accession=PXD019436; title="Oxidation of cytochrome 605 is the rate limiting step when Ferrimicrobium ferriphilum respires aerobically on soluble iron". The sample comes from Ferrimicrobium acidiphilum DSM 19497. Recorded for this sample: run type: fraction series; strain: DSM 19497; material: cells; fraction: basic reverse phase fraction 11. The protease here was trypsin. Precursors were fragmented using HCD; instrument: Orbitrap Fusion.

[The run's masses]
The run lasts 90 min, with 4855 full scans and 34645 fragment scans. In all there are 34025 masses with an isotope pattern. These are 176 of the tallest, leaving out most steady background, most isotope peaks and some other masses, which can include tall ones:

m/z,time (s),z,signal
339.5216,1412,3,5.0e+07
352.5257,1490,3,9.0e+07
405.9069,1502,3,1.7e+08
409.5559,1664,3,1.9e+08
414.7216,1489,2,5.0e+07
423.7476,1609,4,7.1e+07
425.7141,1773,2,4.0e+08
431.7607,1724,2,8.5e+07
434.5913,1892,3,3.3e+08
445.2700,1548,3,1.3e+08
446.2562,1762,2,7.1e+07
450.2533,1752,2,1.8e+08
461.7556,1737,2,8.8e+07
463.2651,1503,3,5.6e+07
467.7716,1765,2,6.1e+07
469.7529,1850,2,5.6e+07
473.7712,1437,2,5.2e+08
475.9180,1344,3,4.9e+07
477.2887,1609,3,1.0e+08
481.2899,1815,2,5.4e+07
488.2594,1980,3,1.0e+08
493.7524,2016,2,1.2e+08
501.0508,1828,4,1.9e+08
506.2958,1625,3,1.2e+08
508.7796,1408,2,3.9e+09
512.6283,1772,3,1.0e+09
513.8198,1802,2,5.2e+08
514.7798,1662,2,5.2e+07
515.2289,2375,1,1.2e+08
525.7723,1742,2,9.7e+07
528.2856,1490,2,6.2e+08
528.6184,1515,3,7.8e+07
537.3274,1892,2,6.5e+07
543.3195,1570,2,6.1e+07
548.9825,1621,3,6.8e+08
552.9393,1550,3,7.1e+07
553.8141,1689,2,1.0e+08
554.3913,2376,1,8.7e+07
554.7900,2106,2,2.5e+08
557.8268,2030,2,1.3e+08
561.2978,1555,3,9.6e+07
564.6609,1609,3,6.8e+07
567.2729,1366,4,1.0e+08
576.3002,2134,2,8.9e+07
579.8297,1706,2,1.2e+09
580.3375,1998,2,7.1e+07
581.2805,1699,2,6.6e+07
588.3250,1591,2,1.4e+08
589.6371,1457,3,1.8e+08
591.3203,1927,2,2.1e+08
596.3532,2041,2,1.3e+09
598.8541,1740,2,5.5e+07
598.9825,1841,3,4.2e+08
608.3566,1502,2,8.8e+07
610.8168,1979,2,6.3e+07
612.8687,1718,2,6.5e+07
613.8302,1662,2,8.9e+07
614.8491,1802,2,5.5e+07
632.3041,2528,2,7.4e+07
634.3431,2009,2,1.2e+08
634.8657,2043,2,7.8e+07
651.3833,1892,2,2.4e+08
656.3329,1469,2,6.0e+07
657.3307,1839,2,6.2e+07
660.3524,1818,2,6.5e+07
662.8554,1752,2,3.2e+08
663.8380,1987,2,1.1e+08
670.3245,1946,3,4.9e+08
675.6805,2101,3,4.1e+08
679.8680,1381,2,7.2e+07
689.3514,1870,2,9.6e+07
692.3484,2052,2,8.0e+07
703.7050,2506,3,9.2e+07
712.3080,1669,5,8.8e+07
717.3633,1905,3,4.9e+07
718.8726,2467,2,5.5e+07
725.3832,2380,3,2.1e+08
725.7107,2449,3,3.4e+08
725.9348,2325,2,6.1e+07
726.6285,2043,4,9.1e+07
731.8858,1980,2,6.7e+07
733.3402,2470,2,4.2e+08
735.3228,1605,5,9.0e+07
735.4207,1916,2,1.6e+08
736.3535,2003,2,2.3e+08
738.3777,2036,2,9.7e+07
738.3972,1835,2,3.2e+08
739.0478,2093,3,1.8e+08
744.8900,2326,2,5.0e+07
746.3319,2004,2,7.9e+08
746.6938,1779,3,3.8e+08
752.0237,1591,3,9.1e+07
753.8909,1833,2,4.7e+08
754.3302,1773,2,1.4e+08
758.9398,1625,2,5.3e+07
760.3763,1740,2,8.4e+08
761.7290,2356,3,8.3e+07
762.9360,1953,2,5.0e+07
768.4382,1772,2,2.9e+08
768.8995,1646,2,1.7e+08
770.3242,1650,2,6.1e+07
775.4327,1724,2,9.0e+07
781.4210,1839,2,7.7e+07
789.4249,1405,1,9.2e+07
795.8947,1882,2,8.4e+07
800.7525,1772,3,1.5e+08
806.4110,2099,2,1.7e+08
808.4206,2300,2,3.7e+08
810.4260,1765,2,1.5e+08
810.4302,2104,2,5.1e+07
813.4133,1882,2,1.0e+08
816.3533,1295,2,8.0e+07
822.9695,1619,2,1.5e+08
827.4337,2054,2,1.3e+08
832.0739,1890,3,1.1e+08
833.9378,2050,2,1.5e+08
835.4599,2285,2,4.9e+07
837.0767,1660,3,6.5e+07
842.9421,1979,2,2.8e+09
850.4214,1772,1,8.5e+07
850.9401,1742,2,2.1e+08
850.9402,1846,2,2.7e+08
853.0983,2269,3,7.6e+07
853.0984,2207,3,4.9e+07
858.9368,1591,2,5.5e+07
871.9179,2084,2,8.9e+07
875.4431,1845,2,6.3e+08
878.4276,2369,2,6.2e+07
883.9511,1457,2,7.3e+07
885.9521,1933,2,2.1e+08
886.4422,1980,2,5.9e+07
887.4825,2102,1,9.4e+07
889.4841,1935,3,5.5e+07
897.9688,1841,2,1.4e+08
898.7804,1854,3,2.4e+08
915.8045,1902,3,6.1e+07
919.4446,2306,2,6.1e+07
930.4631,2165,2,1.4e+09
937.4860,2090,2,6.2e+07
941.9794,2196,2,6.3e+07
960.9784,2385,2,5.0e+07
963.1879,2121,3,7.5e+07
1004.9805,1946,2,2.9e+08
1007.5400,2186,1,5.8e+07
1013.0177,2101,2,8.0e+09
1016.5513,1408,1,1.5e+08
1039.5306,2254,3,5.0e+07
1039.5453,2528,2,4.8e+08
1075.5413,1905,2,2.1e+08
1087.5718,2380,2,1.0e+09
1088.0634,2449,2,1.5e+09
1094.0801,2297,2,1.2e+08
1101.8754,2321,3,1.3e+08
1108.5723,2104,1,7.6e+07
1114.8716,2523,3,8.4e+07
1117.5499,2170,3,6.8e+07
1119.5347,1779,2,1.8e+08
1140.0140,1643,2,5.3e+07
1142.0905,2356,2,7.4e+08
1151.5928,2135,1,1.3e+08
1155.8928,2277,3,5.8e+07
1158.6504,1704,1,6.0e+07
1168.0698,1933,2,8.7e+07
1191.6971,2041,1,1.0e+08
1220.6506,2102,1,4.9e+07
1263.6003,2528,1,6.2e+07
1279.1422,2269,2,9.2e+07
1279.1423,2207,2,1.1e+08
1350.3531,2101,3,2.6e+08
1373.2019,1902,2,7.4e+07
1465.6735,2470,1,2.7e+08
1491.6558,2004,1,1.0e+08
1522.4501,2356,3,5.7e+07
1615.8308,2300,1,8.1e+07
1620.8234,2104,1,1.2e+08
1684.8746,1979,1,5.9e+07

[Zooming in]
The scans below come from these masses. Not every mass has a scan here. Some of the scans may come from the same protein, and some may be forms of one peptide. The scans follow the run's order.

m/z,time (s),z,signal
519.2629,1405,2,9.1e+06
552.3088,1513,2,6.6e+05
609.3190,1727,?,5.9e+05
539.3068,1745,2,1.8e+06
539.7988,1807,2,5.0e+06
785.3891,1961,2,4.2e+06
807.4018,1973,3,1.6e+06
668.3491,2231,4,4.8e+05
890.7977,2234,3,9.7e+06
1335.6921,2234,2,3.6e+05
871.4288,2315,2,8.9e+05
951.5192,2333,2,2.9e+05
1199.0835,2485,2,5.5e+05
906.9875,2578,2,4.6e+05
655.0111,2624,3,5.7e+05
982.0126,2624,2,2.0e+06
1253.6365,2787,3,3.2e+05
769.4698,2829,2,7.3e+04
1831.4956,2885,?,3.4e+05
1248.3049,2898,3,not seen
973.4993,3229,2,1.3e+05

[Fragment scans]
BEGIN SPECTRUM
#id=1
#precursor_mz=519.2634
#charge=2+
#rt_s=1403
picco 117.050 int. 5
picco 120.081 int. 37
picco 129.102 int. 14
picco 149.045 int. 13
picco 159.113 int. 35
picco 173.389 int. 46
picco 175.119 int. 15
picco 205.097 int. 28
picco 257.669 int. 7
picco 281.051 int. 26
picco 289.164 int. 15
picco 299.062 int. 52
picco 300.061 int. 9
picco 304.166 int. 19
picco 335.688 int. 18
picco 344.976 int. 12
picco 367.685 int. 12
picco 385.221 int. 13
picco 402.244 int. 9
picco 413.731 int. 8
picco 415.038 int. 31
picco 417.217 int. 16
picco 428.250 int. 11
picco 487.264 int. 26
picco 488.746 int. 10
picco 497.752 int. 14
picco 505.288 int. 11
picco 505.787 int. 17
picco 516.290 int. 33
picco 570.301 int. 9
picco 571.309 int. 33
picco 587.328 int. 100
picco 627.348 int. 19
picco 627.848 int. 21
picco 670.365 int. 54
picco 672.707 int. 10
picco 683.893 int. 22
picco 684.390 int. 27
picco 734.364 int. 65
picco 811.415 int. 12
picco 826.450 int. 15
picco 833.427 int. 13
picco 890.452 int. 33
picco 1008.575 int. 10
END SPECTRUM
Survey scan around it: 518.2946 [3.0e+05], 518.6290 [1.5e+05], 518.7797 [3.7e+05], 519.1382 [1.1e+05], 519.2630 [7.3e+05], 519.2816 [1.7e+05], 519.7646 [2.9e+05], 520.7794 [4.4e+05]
ID: FGVM[Oxidation]ANINR [almost certain, 99%]
Annotated peaks: 120.081 [immonium F] | 175.119 [y1] | 205.097 [b2] | 289.164 [y2] | 304.166 [b3] | 335.688 [y6-CH4SO^2+] | 367.685 [y6^2+] | 385.221 [y3-NH3] | 402.244 [y3] | 417.217 [y7^2+] | 487.264 [parent-CH4SO^2+] | 516.290 [y4] | 570.301 [y5-NH3] | 587.328 [y5] | 670.365 [y6-CH4SO] | 734.364 [y6] | 826.450 [y8-CH4SO] | 833.427 [y7] | 890.452 [y8]

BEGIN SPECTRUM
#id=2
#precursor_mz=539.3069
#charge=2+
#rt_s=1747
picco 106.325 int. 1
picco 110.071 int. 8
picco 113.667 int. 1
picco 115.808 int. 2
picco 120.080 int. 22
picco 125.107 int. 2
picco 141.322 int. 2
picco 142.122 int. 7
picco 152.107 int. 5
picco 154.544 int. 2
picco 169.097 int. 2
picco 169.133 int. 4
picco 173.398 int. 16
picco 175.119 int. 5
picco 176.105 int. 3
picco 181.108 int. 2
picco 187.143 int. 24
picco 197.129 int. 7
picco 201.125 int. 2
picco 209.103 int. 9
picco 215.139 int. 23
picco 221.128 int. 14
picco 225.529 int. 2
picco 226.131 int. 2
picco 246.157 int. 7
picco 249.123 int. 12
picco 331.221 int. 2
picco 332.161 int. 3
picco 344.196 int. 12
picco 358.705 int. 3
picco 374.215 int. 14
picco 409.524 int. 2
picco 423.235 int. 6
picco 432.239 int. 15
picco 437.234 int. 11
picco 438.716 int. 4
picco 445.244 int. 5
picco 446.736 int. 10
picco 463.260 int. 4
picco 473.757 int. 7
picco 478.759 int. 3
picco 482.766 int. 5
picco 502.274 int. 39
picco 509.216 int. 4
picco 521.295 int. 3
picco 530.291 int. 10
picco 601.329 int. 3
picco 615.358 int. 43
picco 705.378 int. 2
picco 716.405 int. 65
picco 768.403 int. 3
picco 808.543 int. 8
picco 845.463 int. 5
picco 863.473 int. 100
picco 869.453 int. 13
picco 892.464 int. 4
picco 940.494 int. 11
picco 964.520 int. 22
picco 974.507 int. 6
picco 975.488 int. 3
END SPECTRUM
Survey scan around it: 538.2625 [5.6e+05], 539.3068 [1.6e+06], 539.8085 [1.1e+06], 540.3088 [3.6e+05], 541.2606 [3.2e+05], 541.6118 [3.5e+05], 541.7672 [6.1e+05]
ID: LTFTLQQAR [almost certain, 99%]
Annotated peaks: 120.080 [immonium F] | 175.119 [y1] | 187.143 [a2] | 197.129 [b2-H2O] | 215.139 [b2] | 221.128 [internal TF-CO] | 246.157 [y2] | 249.123 [internal TF] | 344.196 [b3-H2O] | 358.705 [y6^2+] | 374.215 [y3] | 423.235 [y7-H2O^2+] | 432.239 [y7^2+] | 445.244 [b4-H2O] | 463.260 [b4] | 473.757 [y8-H2O^2+] | 482.766 [y8^2+] | 502.274 [y4] | 615.358 [y5] | 716.405 [y6] | 845.463 [y7-H2O] | 863.473 [y7] | 964.520 [y8]

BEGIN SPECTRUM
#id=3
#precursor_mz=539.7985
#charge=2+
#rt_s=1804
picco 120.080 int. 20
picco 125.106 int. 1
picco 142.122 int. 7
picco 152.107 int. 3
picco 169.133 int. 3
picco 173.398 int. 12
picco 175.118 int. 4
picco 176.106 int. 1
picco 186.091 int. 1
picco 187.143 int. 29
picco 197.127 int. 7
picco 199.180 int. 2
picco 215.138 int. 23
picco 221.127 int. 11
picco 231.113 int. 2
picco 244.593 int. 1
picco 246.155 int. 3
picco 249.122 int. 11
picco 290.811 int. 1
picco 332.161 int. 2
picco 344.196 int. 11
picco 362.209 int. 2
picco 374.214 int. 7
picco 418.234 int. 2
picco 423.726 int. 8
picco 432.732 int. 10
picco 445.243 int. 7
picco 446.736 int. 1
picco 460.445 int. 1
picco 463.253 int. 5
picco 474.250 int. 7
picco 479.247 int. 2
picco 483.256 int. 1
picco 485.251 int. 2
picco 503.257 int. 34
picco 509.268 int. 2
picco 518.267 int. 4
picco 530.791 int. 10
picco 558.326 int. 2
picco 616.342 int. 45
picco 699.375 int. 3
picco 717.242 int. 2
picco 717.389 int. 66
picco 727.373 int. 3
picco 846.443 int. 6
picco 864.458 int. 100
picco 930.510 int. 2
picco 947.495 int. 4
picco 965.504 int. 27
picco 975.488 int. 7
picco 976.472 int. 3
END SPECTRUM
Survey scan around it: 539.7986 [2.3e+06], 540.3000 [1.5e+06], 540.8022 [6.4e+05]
Against scan 2, this peptide measures about 0.98 Da heavier. Recurring here: that scan's b2, b4, y1, y2 and y3. Shifted by that mass, divided by the ion's charge: scan 2's y4 to 503.257, y5 to 616.342, y6 to 717.389, y7 to 864.458, y7^2+ to 432.732.
ID: LTFTLQ[Deamidated]QAR [almost certain, 98%]
Annotated peaks: 120.080 [immonium F] | 175.118 [y1] | 187.143 [a2] | 197.127 [b2-H2O] | 215.138 [b2] | 221.127 [internal TF-CO] | 231.113 [internal TF-H2O] | 246.155 [y2] | 249.122 [internal TF] | 344.196 [b3-H2O] | 362.209 [b3] | 374.214 [y3] | 423.726 [y7-H2O^2+] | 432.732 [y7^2+] | 445.243 [b4-H2O] | 463.253 [b4] | 474.250 [y8-H2O^2+] | 483.256 [y8^2+] | 503.257 [y4] | 530.791 [parent-H2O^2+] | 558.326 [b5-H2O] | 616.342 [y5] | 699.375 [y6-H2O] | 717.389 [y6] | 846.443 [y7-H2O] | 864.458 [y7] | 947.495 [y8-H2O] | 965.504 [y8]

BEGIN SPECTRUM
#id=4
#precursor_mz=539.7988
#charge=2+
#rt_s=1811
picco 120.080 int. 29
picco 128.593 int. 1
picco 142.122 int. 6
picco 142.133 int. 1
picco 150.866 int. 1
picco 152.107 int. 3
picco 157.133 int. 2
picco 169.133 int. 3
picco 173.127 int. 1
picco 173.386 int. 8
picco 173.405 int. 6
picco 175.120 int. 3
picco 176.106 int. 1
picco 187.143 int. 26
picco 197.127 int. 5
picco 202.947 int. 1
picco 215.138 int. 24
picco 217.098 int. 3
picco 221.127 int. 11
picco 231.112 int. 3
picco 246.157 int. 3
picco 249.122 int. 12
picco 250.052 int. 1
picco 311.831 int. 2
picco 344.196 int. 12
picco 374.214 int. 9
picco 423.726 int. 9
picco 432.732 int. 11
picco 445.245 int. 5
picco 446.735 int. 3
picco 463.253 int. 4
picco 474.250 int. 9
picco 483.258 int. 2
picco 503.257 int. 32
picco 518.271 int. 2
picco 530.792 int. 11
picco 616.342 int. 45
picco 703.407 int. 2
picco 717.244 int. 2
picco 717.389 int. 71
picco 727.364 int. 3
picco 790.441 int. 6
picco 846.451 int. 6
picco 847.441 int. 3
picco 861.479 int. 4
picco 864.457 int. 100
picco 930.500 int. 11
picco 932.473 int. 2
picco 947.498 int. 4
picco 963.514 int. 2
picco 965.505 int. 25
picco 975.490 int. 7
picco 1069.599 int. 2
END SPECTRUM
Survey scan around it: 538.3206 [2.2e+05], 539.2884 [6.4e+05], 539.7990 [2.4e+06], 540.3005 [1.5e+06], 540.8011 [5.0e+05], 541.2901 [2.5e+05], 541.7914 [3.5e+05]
The same precursor as scan 3 and at about the same time. Recurring here: that scan's y3, y4, y5, y6, y7, y7^2+, y8 and y8^2+.
ID: LTFTLQ[Deamidated]QAR [almost certain, 98%]
Annotated peaks: 120.080 [immonium F] | 175.120 [y1] | 187.143 [a2] | 197.127 [b2-H2O] | 215.138 [b2] | 221.127 [internal TF-CO] | 231.112 [internal TF-H2O] | 246.157 [y2] | 249.122 [internal TF] | 344.196 [b3-H2O] | 374.214 [y3] | 423.726 [y7-H2O^2+] | 432.732 [y7^2+] | 445.245 [b4-H2O] | 463.253 [b4] | 474.250 [y8-H2O^2+] | 483.258 [y8^2+] | 503.257 [y4] | 530.792 [parent-H2O^2+] | 616.342 [y5] | 717.389 [y6] | 846.451 [y7-H2O] | 864.457 [y7] | 947.498 [y8-H2O] | 965.505 [y8]

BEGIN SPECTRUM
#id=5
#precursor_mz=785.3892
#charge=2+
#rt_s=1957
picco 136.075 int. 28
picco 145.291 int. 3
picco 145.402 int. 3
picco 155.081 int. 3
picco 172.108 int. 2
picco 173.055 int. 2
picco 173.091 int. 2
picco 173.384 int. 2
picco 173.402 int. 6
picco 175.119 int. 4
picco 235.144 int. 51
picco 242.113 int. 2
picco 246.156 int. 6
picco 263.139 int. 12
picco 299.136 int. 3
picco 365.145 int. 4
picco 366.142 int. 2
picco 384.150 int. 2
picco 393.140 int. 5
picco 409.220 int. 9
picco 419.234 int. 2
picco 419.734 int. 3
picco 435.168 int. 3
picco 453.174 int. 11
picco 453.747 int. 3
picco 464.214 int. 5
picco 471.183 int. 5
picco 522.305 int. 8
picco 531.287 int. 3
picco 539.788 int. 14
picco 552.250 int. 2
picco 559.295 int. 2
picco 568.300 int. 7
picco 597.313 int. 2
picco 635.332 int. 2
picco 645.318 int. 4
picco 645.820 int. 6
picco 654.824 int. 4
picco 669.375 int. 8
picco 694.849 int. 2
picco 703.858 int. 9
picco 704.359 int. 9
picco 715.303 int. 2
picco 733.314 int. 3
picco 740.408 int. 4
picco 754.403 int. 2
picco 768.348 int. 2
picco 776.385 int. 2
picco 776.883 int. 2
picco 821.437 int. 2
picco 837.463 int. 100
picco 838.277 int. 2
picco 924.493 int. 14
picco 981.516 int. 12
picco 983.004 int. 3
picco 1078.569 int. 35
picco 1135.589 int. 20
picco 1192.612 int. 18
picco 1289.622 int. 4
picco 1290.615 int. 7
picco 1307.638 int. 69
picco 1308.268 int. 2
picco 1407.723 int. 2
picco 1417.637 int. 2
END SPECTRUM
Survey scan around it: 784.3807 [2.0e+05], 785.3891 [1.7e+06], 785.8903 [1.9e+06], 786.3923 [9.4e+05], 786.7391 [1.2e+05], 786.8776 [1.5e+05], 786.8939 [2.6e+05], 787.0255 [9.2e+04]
ID: no confident match

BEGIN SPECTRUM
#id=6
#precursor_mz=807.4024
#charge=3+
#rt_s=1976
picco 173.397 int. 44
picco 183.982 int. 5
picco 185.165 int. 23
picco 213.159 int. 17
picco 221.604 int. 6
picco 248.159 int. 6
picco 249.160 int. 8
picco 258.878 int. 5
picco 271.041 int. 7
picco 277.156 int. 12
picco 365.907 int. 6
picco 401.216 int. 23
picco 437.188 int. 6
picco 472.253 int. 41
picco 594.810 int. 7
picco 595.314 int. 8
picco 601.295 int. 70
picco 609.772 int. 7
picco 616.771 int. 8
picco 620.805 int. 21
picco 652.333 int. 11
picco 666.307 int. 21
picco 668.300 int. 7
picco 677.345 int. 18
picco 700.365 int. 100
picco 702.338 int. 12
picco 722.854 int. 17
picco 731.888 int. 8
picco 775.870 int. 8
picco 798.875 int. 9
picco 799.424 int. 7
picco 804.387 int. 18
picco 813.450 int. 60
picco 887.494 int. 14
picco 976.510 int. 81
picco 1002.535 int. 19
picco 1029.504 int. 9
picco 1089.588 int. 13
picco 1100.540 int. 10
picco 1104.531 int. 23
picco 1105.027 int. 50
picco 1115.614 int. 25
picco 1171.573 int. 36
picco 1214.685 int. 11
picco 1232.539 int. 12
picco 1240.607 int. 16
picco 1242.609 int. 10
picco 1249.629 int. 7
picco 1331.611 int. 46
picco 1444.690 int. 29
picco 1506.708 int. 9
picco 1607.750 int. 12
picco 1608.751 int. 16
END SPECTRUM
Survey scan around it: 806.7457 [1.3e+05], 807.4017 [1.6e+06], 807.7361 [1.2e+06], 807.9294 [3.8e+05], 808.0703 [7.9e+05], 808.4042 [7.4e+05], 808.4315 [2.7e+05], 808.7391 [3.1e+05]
ID: VITSYNHVDAAC[Carbamidomethyl]IYLVEAPER [almost certain, 99%]
Annotated peaks: 185.165 [a2] | 213.159 [b2] | 249.160 [internal IY-CO] | 277.156 [internal IY] | 401.216 [y3] | 437.188 [internal C[Carbamidomethyl]IY] | 472.253 [y4] | 601.295 [y5] | 666.307 [b12^2+] | 700.365 [y6] | 722.854 [b13^2+] | 804.387 [b14^2+] | 813.450 [y7] | 976.510 [y8] | 1029.504 [b9] | 1089.588 [y9] | 1100.540 [b10] | 1104.531 [y19^2+] | 1105.027 [y19^2+ M+1] | 1171.573 [b11] | 1249.629 [y10] | 1331.611 [b12] | 1444.690 [b13] | 1607.750 [b14] | 1608.751 [b14 M+1]

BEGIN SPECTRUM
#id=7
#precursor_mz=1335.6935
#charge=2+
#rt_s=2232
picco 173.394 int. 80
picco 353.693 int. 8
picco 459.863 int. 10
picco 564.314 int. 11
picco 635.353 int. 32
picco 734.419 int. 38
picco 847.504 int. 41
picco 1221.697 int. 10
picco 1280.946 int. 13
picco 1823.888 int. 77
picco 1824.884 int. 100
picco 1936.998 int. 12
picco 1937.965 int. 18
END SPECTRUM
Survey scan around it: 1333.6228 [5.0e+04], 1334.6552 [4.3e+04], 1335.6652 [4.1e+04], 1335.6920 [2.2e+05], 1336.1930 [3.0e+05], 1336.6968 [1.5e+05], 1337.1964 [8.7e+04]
ID: IEHALAVLPPAGATTTEIGDFYVER [about even, 60%]
Annotated peaks: 564.314 [b5] | 635.353 [b6] | 734.419 [b7] | 847.504 [b8] | 1823.888 [y17] | 1824.884 [y17 M+1]

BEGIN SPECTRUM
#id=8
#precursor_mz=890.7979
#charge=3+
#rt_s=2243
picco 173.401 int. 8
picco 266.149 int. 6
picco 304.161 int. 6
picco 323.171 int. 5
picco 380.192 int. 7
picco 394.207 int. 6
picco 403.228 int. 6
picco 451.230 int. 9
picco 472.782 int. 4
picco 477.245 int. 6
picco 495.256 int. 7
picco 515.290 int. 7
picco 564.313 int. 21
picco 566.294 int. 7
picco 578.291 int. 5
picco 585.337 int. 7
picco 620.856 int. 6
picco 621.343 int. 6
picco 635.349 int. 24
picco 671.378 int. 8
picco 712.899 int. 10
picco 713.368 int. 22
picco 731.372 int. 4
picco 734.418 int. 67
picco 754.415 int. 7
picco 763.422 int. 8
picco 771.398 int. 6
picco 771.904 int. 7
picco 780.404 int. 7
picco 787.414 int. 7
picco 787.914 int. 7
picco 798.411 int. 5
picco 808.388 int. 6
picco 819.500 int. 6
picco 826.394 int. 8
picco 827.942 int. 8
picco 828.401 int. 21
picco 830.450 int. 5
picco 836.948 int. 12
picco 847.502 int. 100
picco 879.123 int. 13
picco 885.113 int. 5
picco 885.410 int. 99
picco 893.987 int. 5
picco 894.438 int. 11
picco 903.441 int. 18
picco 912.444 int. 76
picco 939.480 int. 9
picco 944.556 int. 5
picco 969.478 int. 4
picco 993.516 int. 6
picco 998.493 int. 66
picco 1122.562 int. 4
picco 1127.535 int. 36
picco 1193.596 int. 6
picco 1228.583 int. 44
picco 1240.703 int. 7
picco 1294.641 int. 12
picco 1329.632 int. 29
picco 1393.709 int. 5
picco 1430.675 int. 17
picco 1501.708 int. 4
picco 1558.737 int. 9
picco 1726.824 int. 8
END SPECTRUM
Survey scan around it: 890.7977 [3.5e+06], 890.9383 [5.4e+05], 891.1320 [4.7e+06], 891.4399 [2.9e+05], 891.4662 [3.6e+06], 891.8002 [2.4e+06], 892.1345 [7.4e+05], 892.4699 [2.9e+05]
ID: IEHALAVLPPAGATTTEIGDFYVER [almost certain, 99%]
Annotated peaks: 266.149 [internal PPA] | 304.161 [y2] | 323.171 [internal PPAG] | 380.192 [b3] | 394.207 [internal PPAGA] | 403.228 [y3] | 451.230 [b4] | 472.782 [b9^2+] | 495.256 [internal PPAGAT] | 564.313 [b5] | 566.294 [y4] | 585.337 [b12^2+] | 620.856 [b13^2+] | 635.349 [b6] | 671.378 [b14^2+] | 712.899 [b15-H2O^2+] | 734.418 [b7] | 763.422 [b16-H2O^2+] | 827.942 [b17-H2O^2+] | 836.948 [b17^2+] | 847.502 [b8] | 885.113 [parent-NH3^3+] | 885.410 [y7] | 903.441 [y17-H2O^2+] | 912.444 [y17^2+] | 944.556 [b9] | 998.493 [y8] | 1127.535 [y9] | 1228.583 [y10] | 1240.703 [b13] | 1329.632 [y11] | 1430.675 [y12] | 1501.708 [y13] | 1558.737 [y14] | 1726.824 [y16]

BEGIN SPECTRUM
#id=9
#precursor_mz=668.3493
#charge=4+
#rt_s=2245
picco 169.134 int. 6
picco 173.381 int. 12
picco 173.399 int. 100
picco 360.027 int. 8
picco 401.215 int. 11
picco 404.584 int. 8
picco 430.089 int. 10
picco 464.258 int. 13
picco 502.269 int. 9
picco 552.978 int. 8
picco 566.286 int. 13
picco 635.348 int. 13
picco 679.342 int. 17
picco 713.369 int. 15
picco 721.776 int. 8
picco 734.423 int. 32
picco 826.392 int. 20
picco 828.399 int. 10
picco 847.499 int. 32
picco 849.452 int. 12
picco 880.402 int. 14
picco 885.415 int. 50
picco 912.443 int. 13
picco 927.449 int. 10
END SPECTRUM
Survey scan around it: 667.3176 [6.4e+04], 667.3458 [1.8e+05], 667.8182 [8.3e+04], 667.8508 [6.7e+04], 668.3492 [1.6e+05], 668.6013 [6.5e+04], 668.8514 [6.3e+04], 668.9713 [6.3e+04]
Same neutral mass as scan 8, at another charge and at about the same time. Recurring here: that scan's b6, b7, b8, y4, y7 and y17^2+.
ID: IEHALAVLPPAGATTTEIGDFYVER [highly likely, 90%]
Annotated peaks: 566.286 [y4] | 635.348 [b6] | 713.369 [y5] | 734.423 [b7] | 828.399 [y6] | 847.499 [b8] | 885.415 [y7] | 912.443 [y17^2+]

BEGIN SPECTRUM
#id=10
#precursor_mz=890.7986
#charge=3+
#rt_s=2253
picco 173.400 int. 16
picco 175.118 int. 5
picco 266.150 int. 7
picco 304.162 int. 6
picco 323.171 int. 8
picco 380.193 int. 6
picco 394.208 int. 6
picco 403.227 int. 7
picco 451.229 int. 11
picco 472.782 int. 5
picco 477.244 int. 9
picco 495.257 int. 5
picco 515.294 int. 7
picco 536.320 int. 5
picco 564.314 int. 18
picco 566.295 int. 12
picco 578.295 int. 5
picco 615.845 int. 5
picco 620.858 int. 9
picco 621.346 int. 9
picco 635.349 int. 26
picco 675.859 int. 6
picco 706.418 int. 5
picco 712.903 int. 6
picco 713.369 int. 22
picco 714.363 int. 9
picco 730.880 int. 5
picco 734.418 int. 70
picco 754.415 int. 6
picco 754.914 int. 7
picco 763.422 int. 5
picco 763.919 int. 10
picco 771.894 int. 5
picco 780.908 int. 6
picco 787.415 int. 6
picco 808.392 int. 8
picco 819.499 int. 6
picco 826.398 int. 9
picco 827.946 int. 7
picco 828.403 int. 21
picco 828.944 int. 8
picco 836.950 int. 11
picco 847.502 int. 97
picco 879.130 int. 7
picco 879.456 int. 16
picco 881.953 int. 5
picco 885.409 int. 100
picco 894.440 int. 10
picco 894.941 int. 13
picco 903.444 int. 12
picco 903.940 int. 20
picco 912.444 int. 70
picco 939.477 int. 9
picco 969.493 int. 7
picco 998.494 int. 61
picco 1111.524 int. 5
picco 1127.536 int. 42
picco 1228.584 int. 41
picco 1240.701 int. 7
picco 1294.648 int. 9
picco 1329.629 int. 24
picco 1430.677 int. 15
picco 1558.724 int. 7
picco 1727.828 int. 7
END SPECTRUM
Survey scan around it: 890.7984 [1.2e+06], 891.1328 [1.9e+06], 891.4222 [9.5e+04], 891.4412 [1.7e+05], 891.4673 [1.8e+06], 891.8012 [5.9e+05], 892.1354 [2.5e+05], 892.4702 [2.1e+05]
Same precursor as scan 8 and at about the same time. Recurring here: that scan's y7, y8, y9, y10, y11, y12, y14 and y17^2+.
ID: IEHALAVLPPAGATTTEIGDFYVER [almost certain, 99%]
Annotated peaks: 175.118 [y1] | 266.150 [internal PPA] | 304.162 [y2] | 323.171 [internal PPAG] | 380.193 [b3] | 394.208 [internal PPAGA] | 403.227 [y3] | 451.229 [b4] | 472.782 [b9^2+] | 495.257 [internal PPAGAT] | 536.320 [a5] | 564.314 [b5] | 566.295 [y4] | 620.858 [b13^2+] | 635.349 [b6] | 712.903 [b15-H2O^2+] | 713.369 [y5] | 734.418 [b7] | 763.422 [b16-H2O^2+] | 827.946 [b17-H2O^2+] | 836.950 [b17^2+] | 847.502 [b8] | 885.409 [y7] | 903.444 [y17-H2O^2+] | 903.940 [y17-H2O^2+ M+1] | 912.444 [y17^2+] | 998.494 [y8] | 1127.536 [y9] | 1228.584 [y10] | 1240.701 [b13] | 1329.629 [y11] | 1430.677 [y12] | 1558.724 [y14]

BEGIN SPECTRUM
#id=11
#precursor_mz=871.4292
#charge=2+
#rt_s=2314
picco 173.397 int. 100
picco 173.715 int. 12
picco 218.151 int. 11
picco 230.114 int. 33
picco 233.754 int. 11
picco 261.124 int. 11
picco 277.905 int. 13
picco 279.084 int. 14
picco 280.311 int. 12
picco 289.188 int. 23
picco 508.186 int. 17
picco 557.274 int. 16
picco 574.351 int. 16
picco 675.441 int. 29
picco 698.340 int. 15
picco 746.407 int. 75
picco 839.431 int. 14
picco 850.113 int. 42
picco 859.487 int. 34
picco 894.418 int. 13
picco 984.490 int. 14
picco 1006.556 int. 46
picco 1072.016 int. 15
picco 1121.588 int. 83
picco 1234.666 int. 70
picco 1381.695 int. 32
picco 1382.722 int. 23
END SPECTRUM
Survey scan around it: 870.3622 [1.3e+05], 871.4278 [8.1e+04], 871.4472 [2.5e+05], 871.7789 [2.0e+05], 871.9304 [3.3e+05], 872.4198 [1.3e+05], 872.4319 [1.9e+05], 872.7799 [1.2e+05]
ID: SAAMM[Oxidation]LDFLGDTAIAAK [highly likely, 90%] or SAAM[Oxidation]MLDFLGDTAIAAK [less likely, 5%]
Annotated peaks, taking the likeliest candidate: 218.151 [y2] | 230.114 [b3] | 261.124 [internal M[Oxidation]L] | 279.084 [internal MM[Oxidation]] | 289.188 [y3] | 508.186 [b5] | 557.274 [b6-CH4SO] | 574.351 [y6] | 746.407 [y8] | 839.431 [parent-CH4SO^2+] | 859.487 [y9] | 1006.556 [y10] | 1121.588 [y11] | 1234.666 [y12] | 1381.695 [y13]

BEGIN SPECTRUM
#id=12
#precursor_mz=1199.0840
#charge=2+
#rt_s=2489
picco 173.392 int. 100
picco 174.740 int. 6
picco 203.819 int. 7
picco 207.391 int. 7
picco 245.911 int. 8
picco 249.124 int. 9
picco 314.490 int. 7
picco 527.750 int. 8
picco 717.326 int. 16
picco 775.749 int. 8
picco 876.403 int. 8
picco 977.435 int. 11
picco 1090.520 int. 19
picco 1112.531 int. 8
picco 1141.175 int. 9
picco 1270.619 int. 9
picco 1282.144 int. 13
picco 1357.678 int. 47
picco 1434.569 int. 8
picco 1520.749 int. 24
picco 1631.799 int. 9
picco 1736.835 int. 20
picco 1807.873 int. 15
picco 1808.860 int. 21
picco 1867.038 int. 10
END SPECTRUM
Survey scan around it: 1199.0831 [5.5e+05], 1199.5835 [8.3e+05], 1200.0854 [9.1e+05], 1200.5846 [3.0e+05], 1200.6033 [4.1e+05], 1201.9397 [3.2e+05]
ID: TFLEVASEYPAVITSYNHVDAA [highly likely, 90%]
Annotated peaks: 249.124 [b2] | 977.435 [y9] | 1090.520 [y10] | 1357.678 [y13] | 1520.749 [y14] | 1631.799 [y15-H2O] | 1736.835 [y16] | 1807.873 [y17]

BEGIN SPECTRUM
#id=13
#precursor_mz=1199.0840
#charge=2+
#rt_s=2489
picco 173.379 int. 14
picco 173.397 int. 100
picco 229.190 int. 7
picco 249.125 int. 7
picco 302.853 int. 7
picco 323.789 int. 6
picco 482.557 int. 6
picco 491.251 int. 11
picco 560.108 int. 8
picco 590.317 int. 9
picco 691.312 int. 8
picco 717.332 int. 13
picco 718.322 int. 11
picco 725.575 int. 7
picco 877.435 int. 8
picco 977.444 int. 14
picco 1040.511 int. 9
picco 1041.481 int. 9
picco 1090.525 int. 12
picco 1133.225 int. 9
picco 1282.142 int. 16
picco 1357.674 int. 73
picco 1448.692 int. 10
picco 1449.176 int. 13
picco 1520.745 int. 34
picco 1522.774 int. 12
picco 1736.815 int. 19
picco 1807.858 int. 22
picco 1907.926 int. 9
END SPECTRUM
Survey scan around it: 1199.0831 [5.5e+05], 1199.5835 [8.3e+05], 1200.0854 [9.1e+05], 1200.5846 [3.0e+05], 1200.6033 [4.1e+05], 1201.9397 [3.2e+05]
The same precursor as scan 12 and at about the same time. Shared peaks include scan 12's b2, y9, y10, y13, y14, y16 and y17.
ID: TFLEVASEYPAVITSYNHVDAA [highly likely, 90%]
Annotated peaks: 249.125 [b2] | 491.251 [b4] | 590.317 [b5] | 877.435 [b8] | 977.444 [y9] | 1040.511 [b9] | 1090.525 [y10] | 1357.674 [y13] | 1520.745 [y14] | 1736.815 [y16] | 1807.858 [y17]

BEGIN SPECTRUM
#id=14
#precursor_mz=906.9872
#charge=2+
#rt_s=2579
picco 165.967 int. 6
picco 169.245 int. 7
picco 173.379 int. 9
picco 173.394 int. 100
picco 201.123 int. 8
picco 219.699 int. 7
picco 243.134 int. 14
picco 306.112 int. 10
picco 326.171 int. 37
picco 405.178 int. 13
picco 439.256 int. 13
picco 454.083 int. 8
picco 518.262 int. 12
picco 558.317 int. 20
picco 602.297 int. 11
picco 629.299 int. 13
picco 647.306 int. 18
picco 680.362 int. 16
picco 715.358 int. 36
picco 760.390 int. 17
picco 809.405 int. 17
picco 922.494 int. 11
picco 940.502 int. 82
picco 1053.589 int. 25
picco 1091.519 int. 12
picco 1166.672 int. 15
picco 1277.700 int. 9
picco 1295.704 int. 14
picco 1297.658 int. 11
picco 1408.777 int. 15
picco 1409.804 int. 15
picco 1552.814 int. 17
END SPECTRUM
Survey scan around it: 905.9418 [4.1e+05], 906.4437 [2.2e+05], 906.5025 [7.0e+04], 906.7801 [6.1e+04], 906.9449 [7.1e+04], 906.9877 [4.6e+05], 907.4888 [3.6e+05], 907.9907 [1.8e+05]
ID: SSMVLELLPKPEVEEL [almost certain, 99%]
Annotated peaks: 243.134 [y2-H2O] | 306.112 [b3] | 326.171 [internal PEV] | 405.178 [b4] | 518.262 [b5] | 629.299 [b6-H2O] | 647.306 [b6] | 680.362 [internal PKPEVE] | 715.358 [y6] | 760.390 [b7] | 922.494 [y8-H2O] | 940.502 [y8] | 1053.589 [y9] | 1166.672 [y10] | 1277.700 [y11-H2O] | 1295.704 [y11] | 1408.777 [y12] | 1552.814 [b14]

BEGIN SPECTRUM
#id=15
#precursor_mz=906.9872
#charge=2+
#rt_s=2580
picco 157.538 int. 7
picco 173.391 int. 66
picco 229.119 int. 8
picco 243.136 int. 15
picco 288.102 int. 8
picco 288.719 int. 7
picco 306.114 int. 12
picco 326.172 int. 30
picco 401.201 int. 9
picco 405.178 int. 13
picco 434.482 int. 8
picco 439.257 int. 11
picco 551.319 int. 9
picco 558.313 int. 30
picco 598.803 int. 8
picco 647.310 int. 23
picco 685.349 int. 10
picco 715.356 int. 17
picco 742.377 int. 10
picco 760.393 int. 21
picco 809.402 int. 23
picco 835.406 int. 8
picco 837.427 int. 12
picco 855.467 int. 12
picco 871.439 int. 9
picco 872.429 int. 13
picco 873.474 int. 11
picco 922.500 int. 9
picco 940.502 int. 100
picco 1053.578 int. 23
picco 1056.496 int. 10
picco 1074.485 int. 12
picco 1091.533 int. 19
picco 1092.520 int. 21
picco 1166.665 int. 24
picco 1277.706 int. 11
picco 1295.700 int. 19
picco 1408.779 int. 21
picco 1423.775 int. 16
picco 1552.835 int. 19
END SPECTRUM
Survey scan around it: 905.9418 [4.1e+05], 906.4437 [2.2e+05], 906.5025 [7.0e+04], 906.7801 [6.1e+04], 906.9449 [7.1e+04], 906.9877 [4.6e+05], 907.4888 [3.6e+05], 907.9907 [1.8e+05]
The same precursor as scan 14 and at about the same time. Recurring here: that scan's b7, b14, y6, y8, y9, y10, y11 and y12.
ID: SSMVLELLPKPEVEEL [almost certain, 99%]
Annotated peaks: 229.119 [internal EV] | 243.136 [y2-H2O] | 288.102 [b3-H2O] | 306.114 [b3] | 326.172 [internal PEV] | 405.178 [b4] | 551.319 [internal PKPEV] | 647.310 [b6] | 715.356 [y6] | 742.377 [b7-H2O] | 760.393 [b7] | 855.467 [b8-H2O] | 873.474 [b8] | 922.500 [y8-H2O] | 940.502 [y8] | 1053.578 [y9] | 1166.665 [y10] | 1277.706 [y11-H2O] | 1295.700 [y11] | 1408.779 [y12] | 1423.775 [b13] | 1552.835 [b14]

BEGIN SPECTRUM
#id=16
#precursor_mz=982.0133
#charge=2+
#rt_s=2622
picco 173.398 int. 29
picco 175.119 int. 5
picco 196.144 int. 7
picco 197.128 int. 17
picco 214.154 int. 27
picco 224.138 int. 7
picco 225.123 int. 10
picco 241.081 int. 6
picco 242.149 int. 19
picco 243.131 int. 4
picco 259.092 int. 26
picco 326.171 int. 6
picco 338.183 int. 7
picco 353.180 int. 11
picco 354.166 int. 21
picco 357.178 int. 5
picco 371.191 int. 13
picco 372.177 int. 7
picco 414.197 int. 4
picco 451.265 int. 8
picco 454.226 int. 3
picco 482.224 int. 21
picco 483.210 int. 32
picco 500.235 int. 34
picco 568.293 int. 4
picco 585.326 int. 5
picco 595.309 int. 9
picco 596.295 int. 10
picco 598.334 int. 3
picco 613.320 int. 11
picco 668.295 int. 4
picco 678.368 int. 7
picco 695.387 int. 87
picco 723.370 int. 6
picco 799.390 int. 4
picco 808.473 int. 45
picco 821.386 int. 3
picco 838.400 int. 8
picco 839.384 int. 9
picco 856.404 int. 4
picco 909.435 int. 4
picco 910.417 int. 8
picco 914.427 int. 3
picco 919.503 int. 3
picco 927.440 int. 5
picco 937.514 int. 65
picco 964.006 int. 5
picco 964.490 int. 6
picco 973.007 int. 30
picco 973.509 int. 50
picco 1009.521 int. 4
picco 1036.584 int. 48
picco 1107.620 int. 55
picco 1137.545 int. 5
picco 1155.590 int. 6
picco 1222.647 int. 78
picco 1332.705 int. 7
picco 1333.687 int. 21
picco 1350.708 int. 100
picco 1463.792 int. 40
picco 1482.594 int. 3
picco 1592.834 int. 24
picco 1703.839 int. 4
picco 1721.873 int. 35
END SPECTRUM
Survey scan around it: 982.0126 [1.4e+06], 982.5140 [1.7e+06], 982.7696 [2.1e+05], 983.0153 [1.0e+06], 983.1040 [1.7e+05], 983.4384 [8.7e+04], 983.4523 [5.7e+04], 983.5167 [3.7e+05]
ID: QIEEIQDAVELPFLYR [almost certain, 99%]
Annotated peaks: 175.119 [y1] | 214.154 [a2] | 224.138 [b2-H2O] | 225.123 [b2-NH3] | 241.081 [internal EE-H2O] | 242.149 [b2] | 243.131 [internal IE] | 259.092 [internal EE] | 338.183 [y2] | 353.180 [b3-H2O] | 354.166 [b3-NH3] | 357.178 [internal IQD] | 371.191 [b3] | 372.177 [internal IEE] | 414.197 [internal QDAV] | 451.265 [y3] | 482.224 [b4-H2O] | 483.210 [b4-NH3] | 500.235 [b4] | 585.326 [a5] | 595.309 [b5-H2O] | 596.295 [b5-NH3] | 598.334 [y4] | 613.320 [b5] | 678.368 [y5-NH3] | 695.387 [y5] | 723.370 [b6-H2O] | 808.473 [y6] | 838.400 [b7-H2O] | 839.384 [b7-NH3] | 856.404 [b7] | 909.435 [b8-H2O] | 910.417 [b8-NH3] | 919.503 [y7-H2O] | 927.440 [b8] | 937.514 [y7] | 973.007 [parent-H2O^2+] | 973.509 [parent-NH3^2+] | 1036.584 [y8] | 1107.620 [y9] | 1137.545 [b10-H2O] | 1222.647 [y10] | 1332.705 [y11-H2O] | 1333.687 [y11-NH3] | 1350.708 [y11] | 1463.792 [y12] | 1592.834 [y13] | 1721.873 [y14]

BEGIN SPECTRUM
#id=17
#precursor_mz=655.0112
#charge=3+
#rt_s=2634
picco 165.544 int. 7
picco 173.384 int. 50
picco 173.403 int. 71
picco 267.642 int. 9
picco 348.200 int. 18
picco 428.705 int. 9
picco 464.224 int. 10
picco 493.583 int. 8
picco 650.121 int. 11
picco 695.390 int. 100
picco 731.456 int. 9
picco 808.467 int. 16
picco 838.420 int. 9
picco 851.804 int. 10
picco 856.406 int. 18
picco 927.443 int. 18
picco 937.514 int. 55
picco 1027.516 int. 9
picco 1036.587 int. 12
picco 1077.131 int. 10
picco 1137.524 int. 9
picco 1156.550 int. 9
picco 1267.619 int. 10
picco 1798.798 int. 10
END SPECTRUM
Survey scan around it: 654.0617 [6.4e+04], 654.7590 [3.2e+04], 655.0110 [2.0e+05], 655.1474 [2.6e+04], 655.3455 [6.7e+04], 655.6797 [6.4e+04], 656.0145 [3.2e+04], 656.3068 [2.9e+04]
Same neutral mass as scan 16, in a different charge state and at about the same time. Shared peaks include scan 16's b7, b8, y5, y6, y7 and y8.
ID: QIEEIQDAVELPFLYR [highly likely, 90%]
Annotated peaks: 348.200 [y5^2+] | 695.390 [y5] | 808.467 [y6] | 856.406 [b7] | 927.443 [b8] | 937.514 [y7] | 1036.587 [y8] | 1137.524 [b10-H2O]

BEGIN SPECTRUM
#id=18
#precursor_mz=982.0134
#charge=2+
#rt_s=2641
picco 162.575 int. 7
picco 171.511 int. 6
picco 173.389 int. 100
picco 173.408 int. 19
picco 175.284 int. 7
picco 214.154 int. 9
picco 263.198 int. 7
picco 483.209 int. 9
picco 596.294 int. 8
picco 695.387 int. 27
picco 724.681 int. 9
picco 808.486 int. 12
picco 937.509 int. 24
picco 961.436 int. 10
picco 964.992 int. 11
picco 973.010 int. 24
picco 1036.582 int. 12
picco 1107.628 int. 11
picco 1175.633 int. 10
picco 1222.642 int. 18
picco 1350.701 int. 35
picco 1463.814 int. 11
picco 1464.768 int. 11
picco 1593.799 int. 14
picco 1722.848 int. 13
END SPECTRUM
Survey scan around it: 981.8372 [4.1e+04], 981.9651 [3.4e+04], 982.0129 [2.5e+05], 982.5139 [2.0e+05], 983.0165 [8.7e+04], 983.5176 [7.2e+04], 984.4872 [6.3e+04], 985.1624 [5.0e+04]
The same precursor as scan 16 and at about the same time. Shared peaks include scan 16's y5, y6, y7, y8, y9, y10, y11 and y12.
ID: QIEEIQDAVELPFLYR [almost certain, 99%]
Annotated peaks: 214.154 [a2] | 483.209 [b4-NH3] | 596.294 [b5-NH3] | 695.387 [y5] | 808.486 [y6] | 937.509 [y7] | 973.010 [parent-H2O^2+] | 1036.582 [y8] | 1107.628 [y9] | 1222.642 [y10] | 1350.701 [y11] | 1463.814 [y12]

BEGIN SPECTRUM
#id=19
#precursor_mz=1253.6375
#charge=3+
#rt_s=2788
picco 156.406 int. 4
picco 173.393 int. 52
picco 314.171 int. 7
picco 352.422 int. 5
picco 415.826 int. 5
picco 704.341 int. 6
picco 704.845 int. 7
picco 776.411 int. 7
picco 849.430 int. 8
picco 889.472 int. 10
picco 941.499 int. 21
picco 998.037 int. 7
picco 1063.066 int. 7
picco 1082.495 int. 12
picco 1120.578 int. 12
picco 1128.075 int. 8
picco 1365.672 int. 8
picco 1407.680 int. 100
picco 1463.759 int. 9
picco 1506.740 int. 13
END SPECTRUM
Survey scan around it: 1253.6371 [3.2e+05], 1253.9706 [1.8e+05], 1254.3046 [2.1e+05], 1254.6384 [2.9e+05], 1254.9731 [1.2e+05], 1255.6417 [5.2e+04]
ID: SSM[Oxidation]VLELLPKPEVEELALEEVPDISYSDIGGLDR [about even, 60%]
Annotated peaks: 314.171 [internal ELA] | 704.341 [y13^2+] | 704.845 [y13^2+ M+1] | 776.411 [b14-NH3^2+] | 849.430 [b15^2+] | 889.472 [b8] | 941.499 [b17^2+] | 998.037 [b18^2+] | 1082.495 [y10] | 1407.680 [y13] | 1506.740 [y14]

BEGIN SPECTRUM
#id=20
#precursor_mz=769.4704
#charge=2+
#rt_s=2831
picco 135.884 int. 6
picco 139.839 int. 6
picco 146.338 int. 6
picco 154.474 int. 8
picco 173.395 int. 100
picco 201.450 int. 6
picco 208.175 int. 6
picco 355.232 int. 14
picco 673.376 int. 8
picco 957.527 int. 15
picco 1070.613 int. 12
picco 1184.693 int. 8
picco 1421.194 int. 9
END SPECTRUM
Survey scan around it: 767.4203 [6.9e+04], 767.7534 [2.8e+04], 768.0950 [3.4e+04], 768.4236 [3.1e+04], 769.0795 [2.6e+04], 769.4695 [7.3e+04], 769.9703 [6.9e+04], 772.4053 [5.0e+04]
ID: LLQLLGNLLDNAIK [highly likely, 90%]
Annotated peaks: 355.232 [b3] | 673.376 [y6] | 957.527 [y9] | 1070.613 [y10]

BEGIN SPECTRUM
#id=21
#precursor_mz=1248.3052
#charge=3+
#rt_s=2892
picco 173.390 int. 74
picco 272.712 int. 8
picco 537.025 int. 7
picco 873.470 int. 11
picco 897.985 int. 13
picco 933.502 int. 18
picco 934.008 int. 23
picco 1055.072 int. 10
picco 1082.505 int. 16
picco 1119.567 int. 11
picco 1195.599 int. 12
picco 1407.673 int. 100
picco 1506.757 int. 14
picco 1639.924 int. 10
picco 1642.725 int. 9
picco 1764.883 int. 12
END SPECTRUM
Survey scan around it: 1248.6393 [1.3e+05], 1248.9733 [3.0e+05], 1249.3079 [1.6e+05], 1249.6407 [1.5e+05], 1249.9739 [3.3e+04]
ID: SSMVLELLPKPEVEELALEEVPDISYSDIGGLDR [about even, 60%]
Annotated peaks: 873.470 [b8] | 897.985 [b16^2+] | 933.502 [b17^2+] | 934.008 [b17^2+ M+1] | 1082.505 [y10] | 1195.599 [y11] | 1407.673 [y13] | 1506.757 [y14]

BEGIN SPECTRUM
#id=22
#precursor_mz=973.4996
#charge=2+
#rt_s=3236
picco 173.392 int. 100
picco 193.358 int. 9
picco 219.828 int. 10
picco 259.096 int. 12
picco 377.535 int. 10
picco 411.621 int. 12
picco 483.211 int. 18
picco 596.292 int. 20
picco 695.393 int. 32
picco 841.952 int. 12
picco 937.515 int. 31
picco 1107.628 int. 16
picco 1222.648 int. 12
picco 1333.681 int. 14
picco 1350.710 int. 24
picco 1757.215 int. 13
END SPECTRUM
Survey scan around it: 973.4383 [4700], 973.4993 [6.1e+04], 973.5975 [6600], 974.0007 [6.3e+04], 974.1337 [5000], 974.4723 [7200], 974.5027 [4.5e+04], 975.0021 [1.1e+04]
Relative to scan 16, this peptide measures about 17.03 Da lighter. The peaks in common include that scan's y5, y7, y9, y10 and y11. Shifted by that mass: scan 16's b4 to 483.211, b5 to 596.292.
ID: [Gln->pyro-Glu]-QIEEIQDAVELPFLYR [highly likely, 90%]
Annotated peaks: 259.096 [internal EE] | 483.211 [b4] | 596.292 [b5] | 695.393 [y5] | 937.515 [y7] | 1107.628 [y9] | 1222.648 [y10] | 1333.681 [y11-NH3] | 1350.710 [y11]

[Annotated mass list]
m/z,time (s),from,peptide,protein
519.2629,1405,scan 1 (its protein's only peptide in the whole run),FGVM[Oxidation]ANINR,DL-methionine transporter ATP-binding subunit (A0A0D8FWE3) (rests on one peptide)
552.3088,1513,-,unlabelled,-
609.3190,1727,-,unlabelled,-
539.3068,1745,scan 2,LTFTLQQAR,mpa
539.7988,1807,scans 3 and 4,LTFTLQ[Deamidated]QAR,mpa
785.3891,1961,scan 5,unlabelled,-
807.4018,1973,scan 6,VITSYNHVDAAC[Carbamidomethyl]IYLVEAPER,leuB
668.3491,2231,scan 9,IEHALAVLPPAGATTTEIGDFYVER,leuB
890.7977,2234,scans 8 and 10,IEHALAVLPPAGATTTEIGDFYVER,leuB
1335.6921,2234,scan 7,IEHALAVLPPAGATTTEIGDFYVER (uncertain),"leuB, if the peptide is right"
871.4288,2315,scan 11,SAAMM[Oxidation]LDFLGDTAIAAK (site uncertain),leuB
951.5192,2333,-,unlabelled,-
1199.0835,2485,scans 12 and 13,TFLEVASEYPAVITSYNHVDAA,leuB
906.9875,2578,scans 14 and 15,SSMVLELLPKPEVEEL,mpa
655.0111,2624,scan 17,QIEEIQDAVELPFLYR,mpa
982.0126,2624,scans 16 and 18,QIEEIQDAVELPFLYR,mpa
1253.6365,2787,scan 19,SSM[Oxidation]VLELLPKPEVEELALEEVPDISYSDIGGLDR (uncertain),"mpa, if the peptide is right"
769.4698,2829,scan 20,LLQLLGNLLDNAIK,cssS
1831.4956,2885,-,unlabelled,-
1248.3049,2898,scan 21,SSMVLELLPKPEVEELALEEVPDISYSDIGGLDR (uncertain),"mpa, if the peptide is right"
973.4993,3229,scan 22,[Gln->pyro-Glu]-QIEEIQDAVELPFLYR,mpa

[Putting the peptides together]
- Scans 2, 3, 4, 14, 15, 16, 17, 18 and 22: 3 peptides of AAA ATPase forming ring-shaped complexes (mpa, A0A0D8FXC0). These scans cover residues 65-73, 201-216 and 235-250 of its 582 residues. Scans 19 and 21 may belong here too.
- Scans 6, 8, 9, 10, 11, 12 and 13: 4 peptides of 3-isopropylmalate dehydrogenase (leuB, A0A0D8FWL2). These scans cover residues 197-228 and 295-336 of its 339 residues. Scan 7 may belong here too.